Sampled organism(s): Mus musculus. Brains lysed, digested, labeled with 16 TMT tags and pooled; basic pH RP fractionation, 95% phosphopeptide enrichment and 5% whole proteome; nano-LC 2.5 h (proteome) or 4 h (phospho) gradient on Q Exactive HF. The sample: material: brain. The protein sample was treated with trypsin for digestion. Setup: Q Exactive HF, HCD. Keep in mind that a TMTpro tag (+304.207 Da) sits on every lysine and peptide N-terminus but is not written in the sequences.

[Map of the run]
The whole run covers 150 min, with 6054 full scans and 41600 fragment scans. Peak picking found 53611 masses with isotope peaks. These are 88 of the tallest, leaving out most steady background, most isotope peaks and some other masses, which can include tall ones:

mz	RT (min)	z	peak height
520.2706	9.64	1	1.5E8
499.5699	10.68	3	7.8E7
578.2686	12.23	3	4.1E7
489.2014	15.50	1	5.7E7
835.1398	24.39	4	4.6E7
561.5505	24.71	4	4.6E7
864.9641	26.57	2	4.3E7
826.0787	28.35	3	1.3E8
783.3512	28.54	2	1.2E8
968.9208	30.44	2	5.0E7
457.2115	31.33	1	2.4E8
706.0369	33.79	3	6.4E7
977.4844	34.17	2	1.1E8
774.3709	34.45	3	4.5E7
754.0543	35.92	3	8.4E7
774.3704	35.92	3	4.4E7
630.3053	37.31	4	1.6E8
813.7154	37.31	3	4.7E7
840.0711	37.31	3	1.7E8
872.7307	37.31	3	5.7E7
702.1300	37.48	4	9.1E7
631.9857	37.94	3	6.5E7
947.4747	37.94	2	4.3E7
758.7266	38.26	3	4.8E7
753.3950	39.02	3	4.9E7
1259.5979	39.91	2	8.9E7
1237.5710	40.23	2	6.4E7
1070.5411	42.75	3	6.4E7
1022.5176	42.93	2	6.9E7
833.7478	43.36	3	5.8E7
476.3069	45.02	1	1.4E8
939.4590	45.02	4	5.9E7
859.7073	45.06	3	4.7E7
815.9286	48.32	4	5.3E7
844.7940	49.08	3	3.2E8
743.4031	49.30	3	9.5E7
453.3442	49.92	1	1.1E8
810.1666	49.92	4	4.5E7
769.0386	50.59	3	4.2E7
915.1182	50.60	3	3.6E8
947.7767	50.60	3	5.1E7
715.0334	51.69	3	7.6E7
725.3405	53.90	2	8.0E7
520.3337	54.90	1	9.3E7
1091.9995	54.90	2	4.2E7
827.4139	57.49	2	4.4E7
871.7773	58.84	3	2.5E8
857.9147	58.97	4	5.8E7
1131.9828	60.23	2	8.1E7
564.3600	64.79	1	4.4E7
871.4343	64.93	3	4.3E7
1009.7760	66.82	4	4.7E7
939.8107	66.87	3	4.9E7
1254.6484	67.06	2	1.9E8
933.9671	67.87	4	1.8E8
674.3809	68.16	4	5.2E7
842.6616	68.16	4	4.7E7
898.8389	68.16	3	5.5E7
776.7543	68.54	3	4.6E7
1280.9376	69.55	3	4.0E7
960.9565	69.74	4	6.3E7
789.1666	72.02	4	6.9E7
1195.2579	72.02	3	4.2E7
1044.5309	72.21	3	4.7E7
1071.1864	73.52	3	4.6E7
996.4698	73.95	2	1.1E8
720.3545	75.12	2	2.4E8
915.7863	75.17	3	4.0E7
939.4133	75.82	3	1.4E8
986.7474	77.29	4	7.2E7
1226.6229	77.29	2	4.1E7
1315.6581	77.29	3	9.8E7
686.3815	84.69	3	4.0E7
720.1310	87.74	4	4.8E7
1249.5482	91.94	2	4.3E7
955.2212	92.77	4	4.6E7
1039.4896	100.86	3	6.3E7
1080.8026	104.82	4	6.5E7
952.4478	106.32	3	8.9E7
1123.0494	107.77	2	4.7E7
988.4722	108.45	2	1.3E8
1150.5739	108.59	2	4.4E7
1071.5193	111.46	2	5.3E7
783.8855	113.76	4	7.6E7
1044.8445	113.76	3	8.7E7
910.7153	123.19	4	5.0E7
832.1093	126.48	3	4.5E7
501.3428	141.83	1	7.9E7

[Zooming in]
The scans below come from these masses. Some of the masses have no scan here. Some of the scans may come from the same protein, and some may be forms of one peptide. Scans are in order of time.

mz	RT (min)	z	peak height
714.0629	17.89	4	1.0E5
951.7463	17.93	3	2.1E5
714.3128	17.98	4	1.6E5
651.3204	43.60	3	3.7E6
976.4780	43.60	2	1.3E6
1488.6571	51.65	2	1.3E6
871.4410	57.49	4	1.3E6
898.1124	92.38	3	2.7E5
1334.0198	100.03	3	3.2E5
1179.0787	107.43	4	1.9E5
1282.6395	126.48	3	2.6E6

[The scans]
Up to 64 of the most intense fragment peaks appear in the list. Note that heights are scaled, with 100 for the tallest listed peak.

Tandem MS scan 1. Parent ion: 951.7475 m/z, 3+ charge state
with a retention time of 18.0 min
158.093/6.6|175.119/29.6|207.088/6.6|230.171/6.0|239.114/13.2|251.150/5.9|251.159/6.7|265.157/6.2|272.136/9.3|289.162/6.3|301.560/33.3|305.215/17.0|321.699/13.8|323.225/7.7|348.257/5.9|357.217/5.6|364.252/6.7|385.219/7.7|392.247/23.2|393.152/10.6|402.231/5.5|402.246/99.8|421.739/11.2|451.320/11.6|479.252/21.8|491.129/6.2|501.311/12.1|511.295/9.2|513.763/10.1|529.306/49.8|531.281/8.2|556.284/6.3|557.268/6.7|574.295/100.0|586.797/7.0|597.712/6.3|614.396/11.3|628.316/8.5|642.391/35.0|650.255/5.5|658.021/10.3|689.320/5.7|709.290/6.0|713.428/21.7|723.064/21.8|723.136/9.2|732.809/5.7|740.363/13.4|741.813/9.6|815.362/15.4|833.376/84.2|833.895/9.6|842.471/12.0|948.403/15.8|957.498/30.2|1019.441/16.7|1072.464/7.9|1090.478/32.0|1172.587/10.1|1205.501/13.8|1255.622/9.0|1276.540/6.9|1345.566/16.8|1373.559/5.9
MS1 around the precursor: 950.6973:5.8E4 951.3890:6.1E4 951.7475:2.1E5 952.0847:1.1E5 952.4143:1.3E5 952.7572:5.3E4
Labelled peaks: 175.119 -> y1 +R, 289.162 -> y2 +N, 402.246 -> y3 +L, 574.295 -> y5 +GD, 689.320 -> y6 +D, 833.376 -> y8 +GS, 948.403 -> y9 +D, 1019.441 -> y10 +A, 1090.478 -> y11 +A, 1205.501 -> y12 +D, 1276.540 -> y13 +A, 392.247 -> b1 +S, 529.306 -> b2 +H, 265.157 -> b2(2+), 642.391 -> b3 +L, 321.699 -> b3(2+), 713.428 -> b4 +A, 357.217 -> b4(2+), 842.471 -> b5 +E, 421.739 -> b5(2+), 957.498 -> b6 +D, 479.252 -> b6(2+), 1172.587 -> b8 +SQ, 586.797 -> b8(2+), 158.093 -> y1-17, 272.136 -> y2-17, 385.219 -> y3-17, 556.284 -> y5-18, 557.268 -> y5-17, 815.362 -> y8-18, 1072.464 -> y11-18, 1345.566 -> y14-98, 741.813 -> y15-98(2+), 511.295 -> b2-18, 513.763 -> b7-18(2+), 1255.622 -> b9-18, 628.316 -> b9-18(2+), 740.363 -> b11-98(2+), 364.252 -> a1, 501.311 -> a2, 614.396 -> a3, 239.114 -> int(TH), 251.150 -> int(HL), 491.129 -> int(HS[Phospho]AD), 305.215 -> whole tag
Peptide candidates: {"SHLAEDSQTHS[Phospho]ADAADGSDGDLNR": "probable, 85%", "SHLAEDSQT[Phospho]HSADAADGSDGDLNR": "unlikely, 10%"}

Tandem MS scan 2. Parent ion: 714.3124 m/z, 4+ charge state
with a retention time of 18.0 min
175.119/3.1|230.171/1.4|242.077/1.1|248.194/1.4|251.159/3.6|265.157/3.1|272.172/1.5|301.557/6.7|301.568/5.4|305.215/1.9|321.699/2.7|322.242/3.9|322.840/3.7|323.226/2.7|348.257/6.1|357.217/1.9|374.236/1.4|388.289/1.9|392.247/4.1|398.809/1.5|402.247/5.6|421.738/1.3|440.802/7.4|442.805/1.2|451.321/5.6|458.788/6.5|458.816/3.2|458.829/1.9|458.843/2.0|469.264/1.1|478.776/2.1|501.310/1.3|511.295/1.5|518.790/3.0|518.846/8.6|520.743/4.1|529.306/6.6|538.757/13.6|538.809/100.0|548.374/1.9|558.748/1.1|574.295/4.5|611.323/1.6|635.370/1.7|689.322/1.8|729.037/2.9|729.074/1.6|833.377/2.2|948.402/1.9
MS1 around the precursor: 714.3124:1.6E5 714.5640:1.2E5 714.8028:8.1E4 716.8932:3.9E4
Labelled peaks: 175.119 -> y1 +R, 402.247 -> y3 +LN, 574.295 -> y5 +GD, 689.322 -> y6 +D, 833.377 -> y8 +GS, 948.402 -> y9 +D, 392.247 -> b1 +S, 529.306 -> b2 +H, 265.157 -> b2(2+), 321.699 -> b3(2+) +L, 357.217 -> b4(2+) +A, 421.738 -> b5(2+) +E, 511.295 -> b2-18, 501.310 -> a2, 305.215 -> whole tag
Peptide candidates: {"SHLAEDSQTHS[Phospho]ADAADGSDGDLNR via the M+1 peak": "possible, 45%", "SHLAEDSQT[Phospho]HSADAADGSDGDLNR via the M+1 peak": "unlikely, 20%", "SHLAEDS[Phospho]QTHSADAADGSDGDLNR via the M+1 peak": "unlikely, 20%"}

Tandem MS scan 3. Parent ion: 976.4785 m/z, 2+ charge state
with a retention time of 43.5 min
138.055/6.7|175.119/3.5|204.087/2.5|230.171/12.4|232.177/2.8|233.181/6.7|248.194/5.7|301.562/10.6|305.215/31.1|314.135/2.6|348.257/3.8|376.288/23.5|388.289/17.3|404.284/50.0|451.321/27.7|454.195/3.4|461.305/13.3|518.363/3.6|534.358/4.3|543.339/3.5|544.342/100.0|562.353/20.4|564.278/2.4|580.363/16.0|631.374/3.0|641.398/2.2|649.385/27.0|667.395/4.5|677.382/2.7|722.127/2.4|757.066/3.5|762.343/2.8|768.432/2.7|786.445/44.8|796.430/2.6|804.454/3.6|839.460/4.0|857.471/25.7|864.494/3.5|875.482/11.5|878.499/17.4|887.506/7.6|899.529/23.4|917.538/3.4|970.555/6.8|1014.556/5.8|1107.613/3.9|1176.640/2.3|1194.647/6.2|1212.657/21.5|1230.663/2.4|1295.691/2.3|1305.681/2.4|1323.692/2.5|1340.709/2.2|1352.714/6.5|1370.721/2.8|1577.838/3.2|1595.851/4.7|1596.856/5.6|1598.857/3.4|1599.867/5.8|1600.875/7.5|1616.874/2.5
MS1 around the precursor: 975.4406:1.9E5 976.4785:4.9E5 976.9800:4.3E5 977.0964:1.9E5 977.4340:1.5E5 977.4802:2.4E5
Labelled peaks: 451.321 -> y1 +K, 580.363 -> y2 +E, 404.284 -> b1 +V, 461.305 -> b2 +G, 562.353 -> y2-18, 649.385 -> y3-98, 786.445 -> y4-98, 899.529 -> y5-98, 1014.556 -> y6-98, 1212.657 -> y8-98, 544.342 -> b3-98, 641.398 -> b4-98, 857.471 -> b6-98, 970.555 -> b7-98, 1107.613 -> b8-98, 376.288 -> a1, 314.135 -> int(PTD), 564.278 -> int(PTDIH), 305.215 -> whole tag
Peptide candidates: {"VGT[Phospho]PTDIHS[Phospho]EK": "confident, 98%"}

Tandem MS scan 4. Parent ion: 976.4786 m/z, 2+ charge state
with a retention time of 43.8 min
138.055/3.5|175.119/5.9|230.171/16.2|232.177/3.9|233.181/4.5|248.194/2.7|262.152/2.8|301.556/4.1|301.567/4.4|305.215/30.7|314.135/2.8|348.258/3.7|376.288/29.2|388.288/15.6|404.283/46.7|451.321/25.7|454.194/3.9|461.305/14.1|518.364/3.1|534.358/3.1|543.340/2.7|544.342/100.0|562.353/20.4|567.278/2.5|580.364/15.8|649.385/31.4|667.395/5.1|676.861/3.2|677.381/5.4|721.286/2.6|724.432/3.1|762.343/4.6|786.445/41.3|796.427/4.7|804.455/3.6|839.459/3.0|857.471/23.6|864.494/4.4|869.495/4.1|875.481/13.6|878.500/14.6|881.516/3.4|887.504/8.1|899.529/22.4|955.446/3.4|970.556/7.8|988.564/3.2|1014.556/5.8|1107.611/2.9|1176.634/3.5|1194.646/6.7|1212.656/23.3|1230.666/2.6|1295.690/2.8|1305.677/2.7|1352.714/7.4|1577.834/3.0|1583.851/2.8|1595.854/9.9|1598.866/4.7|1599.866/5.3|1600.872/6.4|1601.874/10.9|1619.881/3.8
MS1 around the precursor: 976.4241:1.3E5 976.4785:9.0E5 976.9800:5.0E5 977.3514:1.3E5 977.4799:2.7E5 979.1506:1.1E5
Same precursor as scan 3 and at about the same time. The peaks in common include scan 3's b1, b2, y1 and y2.
Labelled peaks: 451.321 -> y1 +K, 580.364 -> y2 +E, 404.283 -> b1 +V, 461.305 -> b2 +G, 955.446 -> b6, 562.353 -> y2-18, 649.385 -> y3-98, 786.445 -> y4-98, 899.529 -> y5-98, 1014.556 -> y6-98, 1212.656 -> y8-98, 544.342 -> b3-98, 857.471 -> b6-98, 970.556 -> b7-98, 1107.611 -> b8-98, 376.288 -> a1, 314.135 -> int(PTD), 305.215 -> whole tag
Peptide candidates: {"VGT[Phospho]PTDIHS[Phospho]EK": "confident, 98%"}

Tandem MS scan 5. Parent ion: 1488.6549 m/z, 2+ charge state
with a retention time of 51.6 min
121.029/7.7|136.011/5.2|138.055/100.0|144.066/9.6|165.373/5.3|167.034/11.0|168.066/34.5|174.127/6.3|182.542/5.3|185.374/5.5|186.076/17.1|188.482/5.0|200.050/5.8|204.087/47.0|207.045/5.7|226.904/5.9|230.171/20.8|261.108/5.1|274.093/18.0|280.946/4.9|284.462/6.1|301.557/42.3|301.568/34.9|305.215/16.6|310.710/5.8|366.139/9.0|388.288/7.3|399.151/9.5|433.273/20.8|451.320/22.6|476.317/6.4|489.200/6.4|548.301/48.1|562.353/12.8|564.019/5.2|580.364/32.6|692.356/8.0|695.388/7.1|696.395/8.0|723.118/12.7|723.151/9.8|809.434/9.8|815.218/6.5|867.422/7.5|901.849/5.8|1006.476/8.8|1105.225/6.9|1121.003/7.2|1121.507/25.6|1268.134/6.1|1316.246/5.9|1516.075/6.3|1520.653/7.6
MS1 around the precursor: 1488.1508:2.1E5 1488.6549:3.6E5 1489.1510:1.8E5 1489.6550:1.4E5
Labelled peaks: 451.320 -> y1 +K, 580.364 -> y2 +E, 695.388 -> y3 +D, 809.434 -> y4 +N, 433.273 -> b1 +Q, 548.301 -> b2 +D, 692.356 -> b4 +GS, 562.353 -> y2-18, 1006.476 -> b8-98, 1121.507 -> b9-98, 399.151 -> int(DPDA), 305.215 -> whole tag, 696.395 -> y3 M+1
Peptide candidates: {"QDGSS[Phospho]SASDPDADYSAEVNDEK via the M+1 peak": "unlikely, 30%", "QDGSSSAS[Phospho]DPDADYSAEVNDEK via the M+1 peak": "unlikely, 25%", "QDGSSS[Phospho]ASDPDADYSAEVNDEK via the M+1 peak": "unlikely, 20%", "QDGSSSASDPDADY[Phospho]SAEVNDEK via the M+1 peak": "unlikely, 10%"}

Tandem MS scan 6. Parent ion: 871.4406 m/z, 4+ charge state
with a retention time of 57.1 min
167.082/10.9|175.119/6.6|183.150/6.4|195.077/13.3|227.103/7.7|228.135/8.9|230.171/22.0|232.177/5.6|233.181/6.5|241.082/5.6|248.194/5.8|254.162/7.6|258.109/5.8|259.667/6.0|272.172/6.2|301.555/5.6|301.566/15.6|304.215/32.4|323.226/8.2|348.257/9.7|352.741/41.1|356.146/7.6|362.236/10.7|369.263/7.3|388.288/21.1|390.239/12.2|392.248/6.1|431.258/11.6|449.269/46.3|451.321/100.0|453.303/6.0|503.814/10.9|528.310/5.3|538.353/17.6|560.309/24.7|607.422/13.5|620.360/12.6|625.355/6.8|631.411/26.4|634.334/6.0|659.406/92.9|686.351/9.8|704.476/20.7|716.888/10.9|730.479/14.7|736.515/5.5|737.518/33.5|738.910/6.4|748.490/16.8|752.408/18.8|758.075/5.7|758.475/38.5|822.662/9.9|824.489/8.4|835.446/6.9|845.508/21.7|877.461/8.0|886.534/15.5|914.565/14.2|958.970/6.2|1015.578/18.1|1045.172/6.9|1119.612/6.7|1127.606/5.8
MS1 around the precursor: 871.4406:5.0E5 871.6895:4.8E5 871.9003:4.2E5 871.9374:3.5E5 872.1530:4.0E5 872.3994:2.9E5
Labelled peaks: 451.321 -> y1 +K, 607.422 -> y2 +R, 304.215 -> y2(2+), 704.476 -> y3 +P, 352.741 -> y3(2+), 362.236 -> b1 +G, 449.269 -> b2 +S, 659.406 -> b4 +PI, 758.475 -> b5 +V, 886.534 -> b6 +Q, 1015.578 -> b7 +E, 824.489 -> y9-98(2+), 431.258 -> b2-18, 528.310 -> b3-18, 631.411 -> a4, 730.479 -> a5, 227.103 -> int(EP), 228.135 -> int(VQ), 254.162 -> int(PR), 258.109 -> int(QE), 356.146 -> int(EPE)
Peptide candidates: {"GSPIVQEPEEAS[Phospho]EPKEESS[Phospho]PRK": "likely, 70%", "GSPIVQEPEEASEPKEES[Phospho]S[Phospho]PRK": "unlikely, 10%", "GSPIVQEPEEAS[Phospho]EPKEES[Phospho]SPRK": "unlikely, 5%"}

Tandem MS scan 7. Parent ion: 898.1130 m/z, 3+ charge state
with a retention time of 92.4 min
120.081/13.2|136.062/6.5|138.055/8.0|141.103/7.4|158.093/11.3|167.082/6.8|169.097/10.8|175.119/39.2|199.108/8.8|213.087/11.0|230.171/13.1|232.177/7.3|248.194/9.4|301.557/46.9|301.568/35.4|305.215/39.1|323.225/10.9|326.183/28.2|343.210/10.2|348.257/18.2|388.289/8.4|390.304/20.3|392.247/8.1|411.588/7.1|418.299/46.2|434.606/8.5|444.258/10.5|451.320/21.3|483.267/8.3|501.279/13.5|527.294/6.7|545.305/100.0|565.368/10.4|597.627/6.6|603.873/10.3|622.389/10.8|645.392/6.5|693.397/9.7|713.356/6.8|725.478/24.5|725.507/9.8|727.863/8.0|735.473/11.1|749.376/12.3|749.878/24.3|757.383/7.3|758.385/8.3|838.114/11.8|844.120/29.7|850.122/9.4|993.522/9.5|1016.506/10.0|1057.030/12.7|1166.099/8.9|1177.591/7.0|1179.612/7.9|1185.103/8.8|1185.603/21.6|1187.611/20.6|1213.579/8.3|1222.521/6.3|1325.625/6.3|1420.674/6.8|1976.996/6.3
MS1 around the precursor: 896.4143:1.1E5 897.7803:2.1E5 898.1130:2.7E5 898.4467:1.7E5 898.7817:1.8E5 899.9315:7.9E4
Labelled peaks: 175.119 -> y1 +R, 343.210 -> y3 +PA, 444.258 -> y4 +T, 545.305 -> y5 +T, 757.383 -> y7 +PD, 1016.506 -> y10 +GTT, 418.299 -> b1 +I, 565.368 -> b2 +F, 622.389 -> b3 +G, 735.473 -> b4 +L, 158.093 -> y1-17, 326.183 -> y3-17, 527.294 -> y5-18, 1213.579 -> y12-98, 749.376 -> y14-98(2+), 390.304 -> a1, 120.081 -> Imm-F, 305.215 -> whole tag, 749.878 -> y14-98(2+) M+1, 758.385 -> y7 M+1
Peptide candidates: {"IFGLM[Oxidation]VDRQS[Phospho]QGTTPDTTPAR via the M+1 peak": "possible, 50%", "IFGLM[Oxidation]VDRQSQGTT[Phospho]PDTTPAR via the M+1 peak": "unlikely, 35%", "IFGLM[Oxidation]VDRQSQGT[Phospho]TPDTTPAR via the M+1 peak": "unlikely, 15%"}

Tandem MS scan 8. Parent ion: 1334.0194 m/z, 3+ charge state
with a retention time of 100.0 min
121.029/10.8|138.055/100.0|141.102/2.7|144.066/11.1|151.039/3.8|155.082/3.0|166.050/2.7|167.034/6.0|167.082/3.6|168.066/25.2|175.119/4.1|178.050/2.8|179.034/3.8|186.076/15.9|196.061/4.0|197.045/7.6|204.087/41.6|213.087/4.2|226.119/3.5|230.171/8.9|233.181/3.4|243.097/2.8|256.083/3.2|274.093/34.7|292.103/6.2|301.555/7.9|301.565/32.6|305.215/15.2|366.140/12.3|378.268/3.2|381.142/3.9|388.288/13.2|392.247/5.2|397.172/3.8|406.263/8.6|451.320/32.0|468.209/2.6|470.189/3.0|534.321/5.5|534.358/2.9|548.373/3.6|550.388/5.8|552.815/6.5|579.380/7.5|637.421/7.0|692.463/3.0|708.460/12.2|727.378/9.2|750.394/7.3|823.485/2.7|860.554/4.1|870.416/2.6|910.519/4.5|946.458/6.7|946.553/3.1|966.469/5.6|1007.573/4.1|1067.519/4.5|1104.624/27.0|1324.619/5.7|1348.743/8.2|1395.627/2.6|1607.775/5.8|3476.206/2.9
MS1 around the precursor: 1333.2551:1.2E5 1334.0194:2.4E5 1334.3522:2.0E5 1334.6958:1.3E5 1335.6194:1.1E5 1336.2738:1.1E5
Labelled peaks: 451.320 -> y1 +K, 550.388 -> y2 +V, 637.421 -> y3 +S, 708.460 -> y4 +A, 823.485 -> y5 +D, 910.519 -> y6 +S, 1007.573 -> y7 +P, 1104.624 -> y8 +P, 552.815 -> y8(2+), 1348.743 -> y10 +PF, 406.263 -> b1 +T, 534.321 -> b2 +Q, 750.394 -> b4 +SE, 966.469 -> b6 +SE, 1067.519 -> b7 +T, 1324.619 -> b9 +QE, 1607.775 -> b12-98, 378.268 -> a1, 397.172 -> int(PPSD), 468.209 -> int(PPSDA), 946.553 -> int(PSEVTK), 305.215 -> whole tag
Peptide candidates: {"TQSESETQESLT[Phospho]PSEVTKPFPPSDASVK via the M+1 peak": "likely, 65%", "TQSESETQES[Phospho]LTPSEVTKPFPPSDASVK via the M+1 peak": "unlikely, 15%", "TQSESETQESLTPS[Phospho]EVTKPFPPSDASVK via the M+1 peak": "unlikely, 10%", "TQSESETQESLTPSEVT[Phospho]KPFPPSDASVK via the M+1 peak": "unlikely, 5%"}

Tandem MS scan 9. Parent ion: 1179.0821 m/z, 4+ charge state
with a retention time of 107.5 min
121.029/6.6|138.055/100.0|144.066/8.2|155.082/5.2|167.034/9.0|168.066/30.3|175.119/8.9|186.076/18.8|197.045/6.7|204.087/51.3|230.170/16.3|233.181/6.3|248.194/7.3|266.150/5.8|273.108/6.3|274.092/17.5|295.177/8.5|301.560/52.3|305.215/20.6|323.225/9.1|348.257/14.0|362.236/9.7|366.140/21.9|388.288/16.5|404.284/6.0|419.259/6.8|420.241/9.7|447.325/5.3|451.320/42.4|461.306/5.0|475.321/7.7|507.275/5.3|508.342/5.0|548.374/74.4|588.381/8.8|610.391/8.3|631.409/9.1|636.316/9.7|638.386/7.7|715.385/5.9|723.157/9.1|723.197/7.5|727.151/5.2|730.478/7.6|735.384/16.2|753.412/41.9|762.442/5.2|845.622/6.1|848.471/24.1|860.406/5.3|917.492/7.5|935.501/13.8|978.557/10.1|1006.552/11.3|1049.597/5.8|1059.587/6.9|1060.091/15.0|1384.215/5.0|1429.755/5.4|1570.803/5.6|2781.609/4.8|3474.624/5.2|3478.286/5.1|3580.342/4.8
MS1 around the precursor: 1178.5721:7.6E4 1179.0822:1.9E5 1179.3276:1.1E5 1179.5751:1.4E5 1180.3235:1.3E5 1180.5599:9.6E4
Labelled peaks: 451.320 -> y1 +K, 588.381 -> y2 +H, 762.442 -> y4 +SS, 1429.755 -> y10, 715.385 -> y10(2+), 420.241 -> b1 +D, 507.275 -> b2 +S, 636.316 -> b3 +E, 735.384 -> b4 +V, 848.471 -> b5 +L, 935.501 -> b6 +S, 917.492 -> b6-18, 305.215 -> whole tag
Peptide candidates: {"DSEVLSPM[Oxidation]ADES[Phospho]LAVSHKDSLEAS[Phospho]PVLEDNSSHK via the M+1 peak": "unlikely, 20%", "DSEVLSPM[Oxidation]ADESLAVSHKDS[Phospho]LEAS[Phospho]PVLEDNSSHK via the M+1 peak": "unlikely, 20%", "DSEVLSPM[Oxidation]ADESLAVS[Phospho]HKDSLEAS[Phospho]PVLEDNSSHK via the M+1 peak": "unlikely, 20%", "DSEVLSPM[Oxidation]ADES[Phospho]LAVS[Phospho]HKDSLEASPVLEDNSSHK via the M+1 peak": "unlikely, 10%"}

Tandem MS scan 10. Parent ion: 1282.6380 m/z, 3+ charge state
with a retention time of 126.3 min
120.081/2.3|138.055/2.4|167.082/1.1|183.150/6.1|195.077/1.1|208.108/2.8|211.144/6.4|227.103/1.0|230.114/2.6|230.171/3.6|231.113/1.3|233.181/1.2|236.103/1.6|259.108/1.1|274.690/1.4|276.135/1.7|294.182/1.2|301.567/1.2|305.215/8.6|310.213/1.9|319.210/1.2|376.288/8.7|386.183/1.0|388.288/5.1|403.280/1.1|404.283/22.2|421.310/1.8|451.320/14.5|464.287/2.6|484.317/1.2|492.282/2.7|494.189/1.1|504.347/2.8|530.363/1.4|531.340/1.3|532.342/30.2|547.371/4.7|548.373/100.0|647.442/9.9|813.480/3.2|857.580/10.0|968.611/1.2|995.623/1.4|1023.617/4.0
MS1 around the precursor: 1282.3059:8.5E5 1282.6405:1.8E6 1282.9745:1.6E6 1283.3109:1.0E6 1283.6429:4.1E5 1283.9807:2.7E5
Labelled peaks: 451.320 -> y1 +K, 548.373 -> y2 +P, 274.690 -> y2(2+), 647.442 -> y3 +V, 857.580 -> y5 +PI, 404.283 -> b1 +V, 532.342 -> b2 +Q, 813.480 -> b5 +PPS, 1023.617 -> b7 +PL, 530.363 -> y2-18, 968.611 -> y6-17, 376.288 -> a1, 504.347 -> a2, 995.623 -> a7, 183.150 -> int(PL-28), 211.144 -> int(PL), 227.103 -> int(PE), 230.114 -> int(TQ), 276.135 -> int(QF), 310.213 -> int(PIV), 492.282 -> int(PPSPL), 120.081 -> Imm-F, 305.215 -> whole tag
Peptide candidates: {"VQPPSPLPS[Phospho]SIDSNSS[Phospho]PEEATQFQPIVPK via the M+1 peak": "unlikely, 15%", "VQPPSPLPSS[Phospho]IDSNSS[Phospho]PEEATQFQPIVPK via the M+1 peak": "unlikely, 15%", "VQPPSPLPSSIDS[Phospho]NSS[Phospho]PEEATQFQPIVPK via the M+1 peak": "unlikely, 10%", "VQPPSPLPSSIDSNSS[Phospho]PEEAT[Phospho]QFQPIVPK via the M+1 peak": "unlikely, 10%"}

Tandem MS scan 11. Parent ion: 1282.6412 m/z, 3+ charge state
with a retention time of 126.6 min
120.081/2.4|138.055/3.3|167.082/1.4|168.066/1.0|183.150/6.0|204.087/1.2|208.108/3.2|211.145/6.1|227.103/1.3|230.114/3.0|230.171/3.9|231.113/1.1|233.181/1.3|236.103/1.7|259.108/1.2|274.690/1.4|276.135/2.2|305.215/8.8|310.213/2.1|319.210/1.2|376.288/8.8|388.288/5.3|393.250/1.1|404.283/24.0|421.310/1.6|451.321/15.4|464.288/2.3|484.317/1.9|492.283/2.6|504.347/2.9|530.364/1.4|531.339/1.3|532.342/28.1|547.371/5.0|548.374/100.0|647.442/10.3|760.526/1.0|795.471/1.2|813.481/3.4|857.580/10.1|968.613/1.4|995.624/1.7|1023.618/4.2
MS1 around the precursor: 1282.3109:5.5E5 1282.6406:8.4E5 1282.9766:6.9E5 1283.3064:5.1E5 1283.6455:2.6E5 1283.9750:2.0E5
Labelled peaks: 451.321 -> y1 +K, 548.374 -> y2 +P, 274.690 -> y2(2+), 647.442 -> y3 +V, 760.526 -> y4 +I, 857.580 -> y5 +P, 404.283 -> b1 +V, 532.342 -> b2 +Q, 813.481 -> b5 +PPS, 1023.618 -> b7 +PL, 530.364 -> y2-18, 968.613 -> y6-17, 795.471 -> b5-18, 376.288 -> a1, 504.347 -> a2, 995.624 -> a7, 183.150 -> int(PL-28), 211.145 -> int(PL), 227.103 -> int(PE), 230.114 -> int(TQ), 276.135 -> int(QF), 310.213 -> int(PIV), 492.283 -> int(PPSPL), 120.081 -> Imm-F, 305.215 -> whole tag
Peptide candidates: {"VQPPSPLPS[Phospho]SIDSNSS[Phospho]PEEATQFQPIVPK via the M+1 peak": "unlikely, 15%", "VQPPSPLPSS[Phospho]IDSNSS[Phospho]PEEATQFQPIVPK via the M+1 peak": "unlikely, 15%", "VQPPSPLPSSIDS[Phospho]NSS[Phospho]PEEATQFQPIVPK via the M+1 peak": "unlikely, 10%", "VQPPSPLPSSIDSNSS[Phospho]PEEAT[Phospho]QFQPIVPK via the M+1 peak": "unlikely, 10%"}

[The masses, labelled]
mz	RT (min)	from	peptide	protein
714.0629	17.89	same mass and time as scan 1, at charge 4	SHLAEDSQTHS[Phospho]ADAADGSDGDLNR (site uncertain)	Ank2
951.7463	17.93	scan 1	SHLAEDSQTHS[Phospho]ADAADGSDGDLNR (site uncertain)	Ank2
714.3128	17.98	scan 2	SHLAEDSQTHS[Phospho]ADAADGSDGDLNR via the M+1 peak (site uncertain)	Ank2
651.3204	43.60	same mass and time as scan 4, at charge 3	VGT[Phospho]PTDIHS[Phospho]EK	Ank2
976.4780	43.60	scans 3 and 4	VGT[Phospho]PTDIHS[Phospho]EK	Ank2
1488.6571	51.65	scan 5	QDGSS[Phospho]SASDPDADYSAEVNDEK via the M+1 peak (site uncertain)	Ank2
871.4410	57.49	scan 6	GSPIVQEPEEAS[Phospho]EPKEESS[Phospho]PRK (site uncertain)	Ank2
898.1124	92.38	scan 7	IFGLM[Oxidation]VDRQS[Phospho]QGTTPDTTPAR via the M+1 peak (site uncertain)	Ank2
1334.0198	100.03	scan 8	TQSESETQESLT[Phospho]PSEVTKPFPPSDASVK via the M+1 peak (site uncertain)	Ank2
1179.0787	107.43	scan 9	DSEVLSPM[Oxidation]ADES[Phospho]LAVSHKDSLEAS[Phospho]PVLEDNSSHK via the M+1 peak (only a guess)	Ank2, if the peptide is right
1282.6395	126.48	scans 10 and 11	VQPPSPLPS[Phospho]SIDSNSS[Phospho]PEEATQFQPIVPK via the M+1 peak (only a guess)	Ank2, if the peptide is right

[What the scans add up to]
- Scans 1, 2, 3, 4, 5, 6, 7 and 8: 6 peptides of Ankyrin-2 (Ank2, Q8C8R3). These scans cover residues 2230-2240, 2322-2349, 2576-2597, 2701-2724, 3023-3043 and 3763-3784 of its 3898 residues. Scans 9, 10 and 11 may belong here too.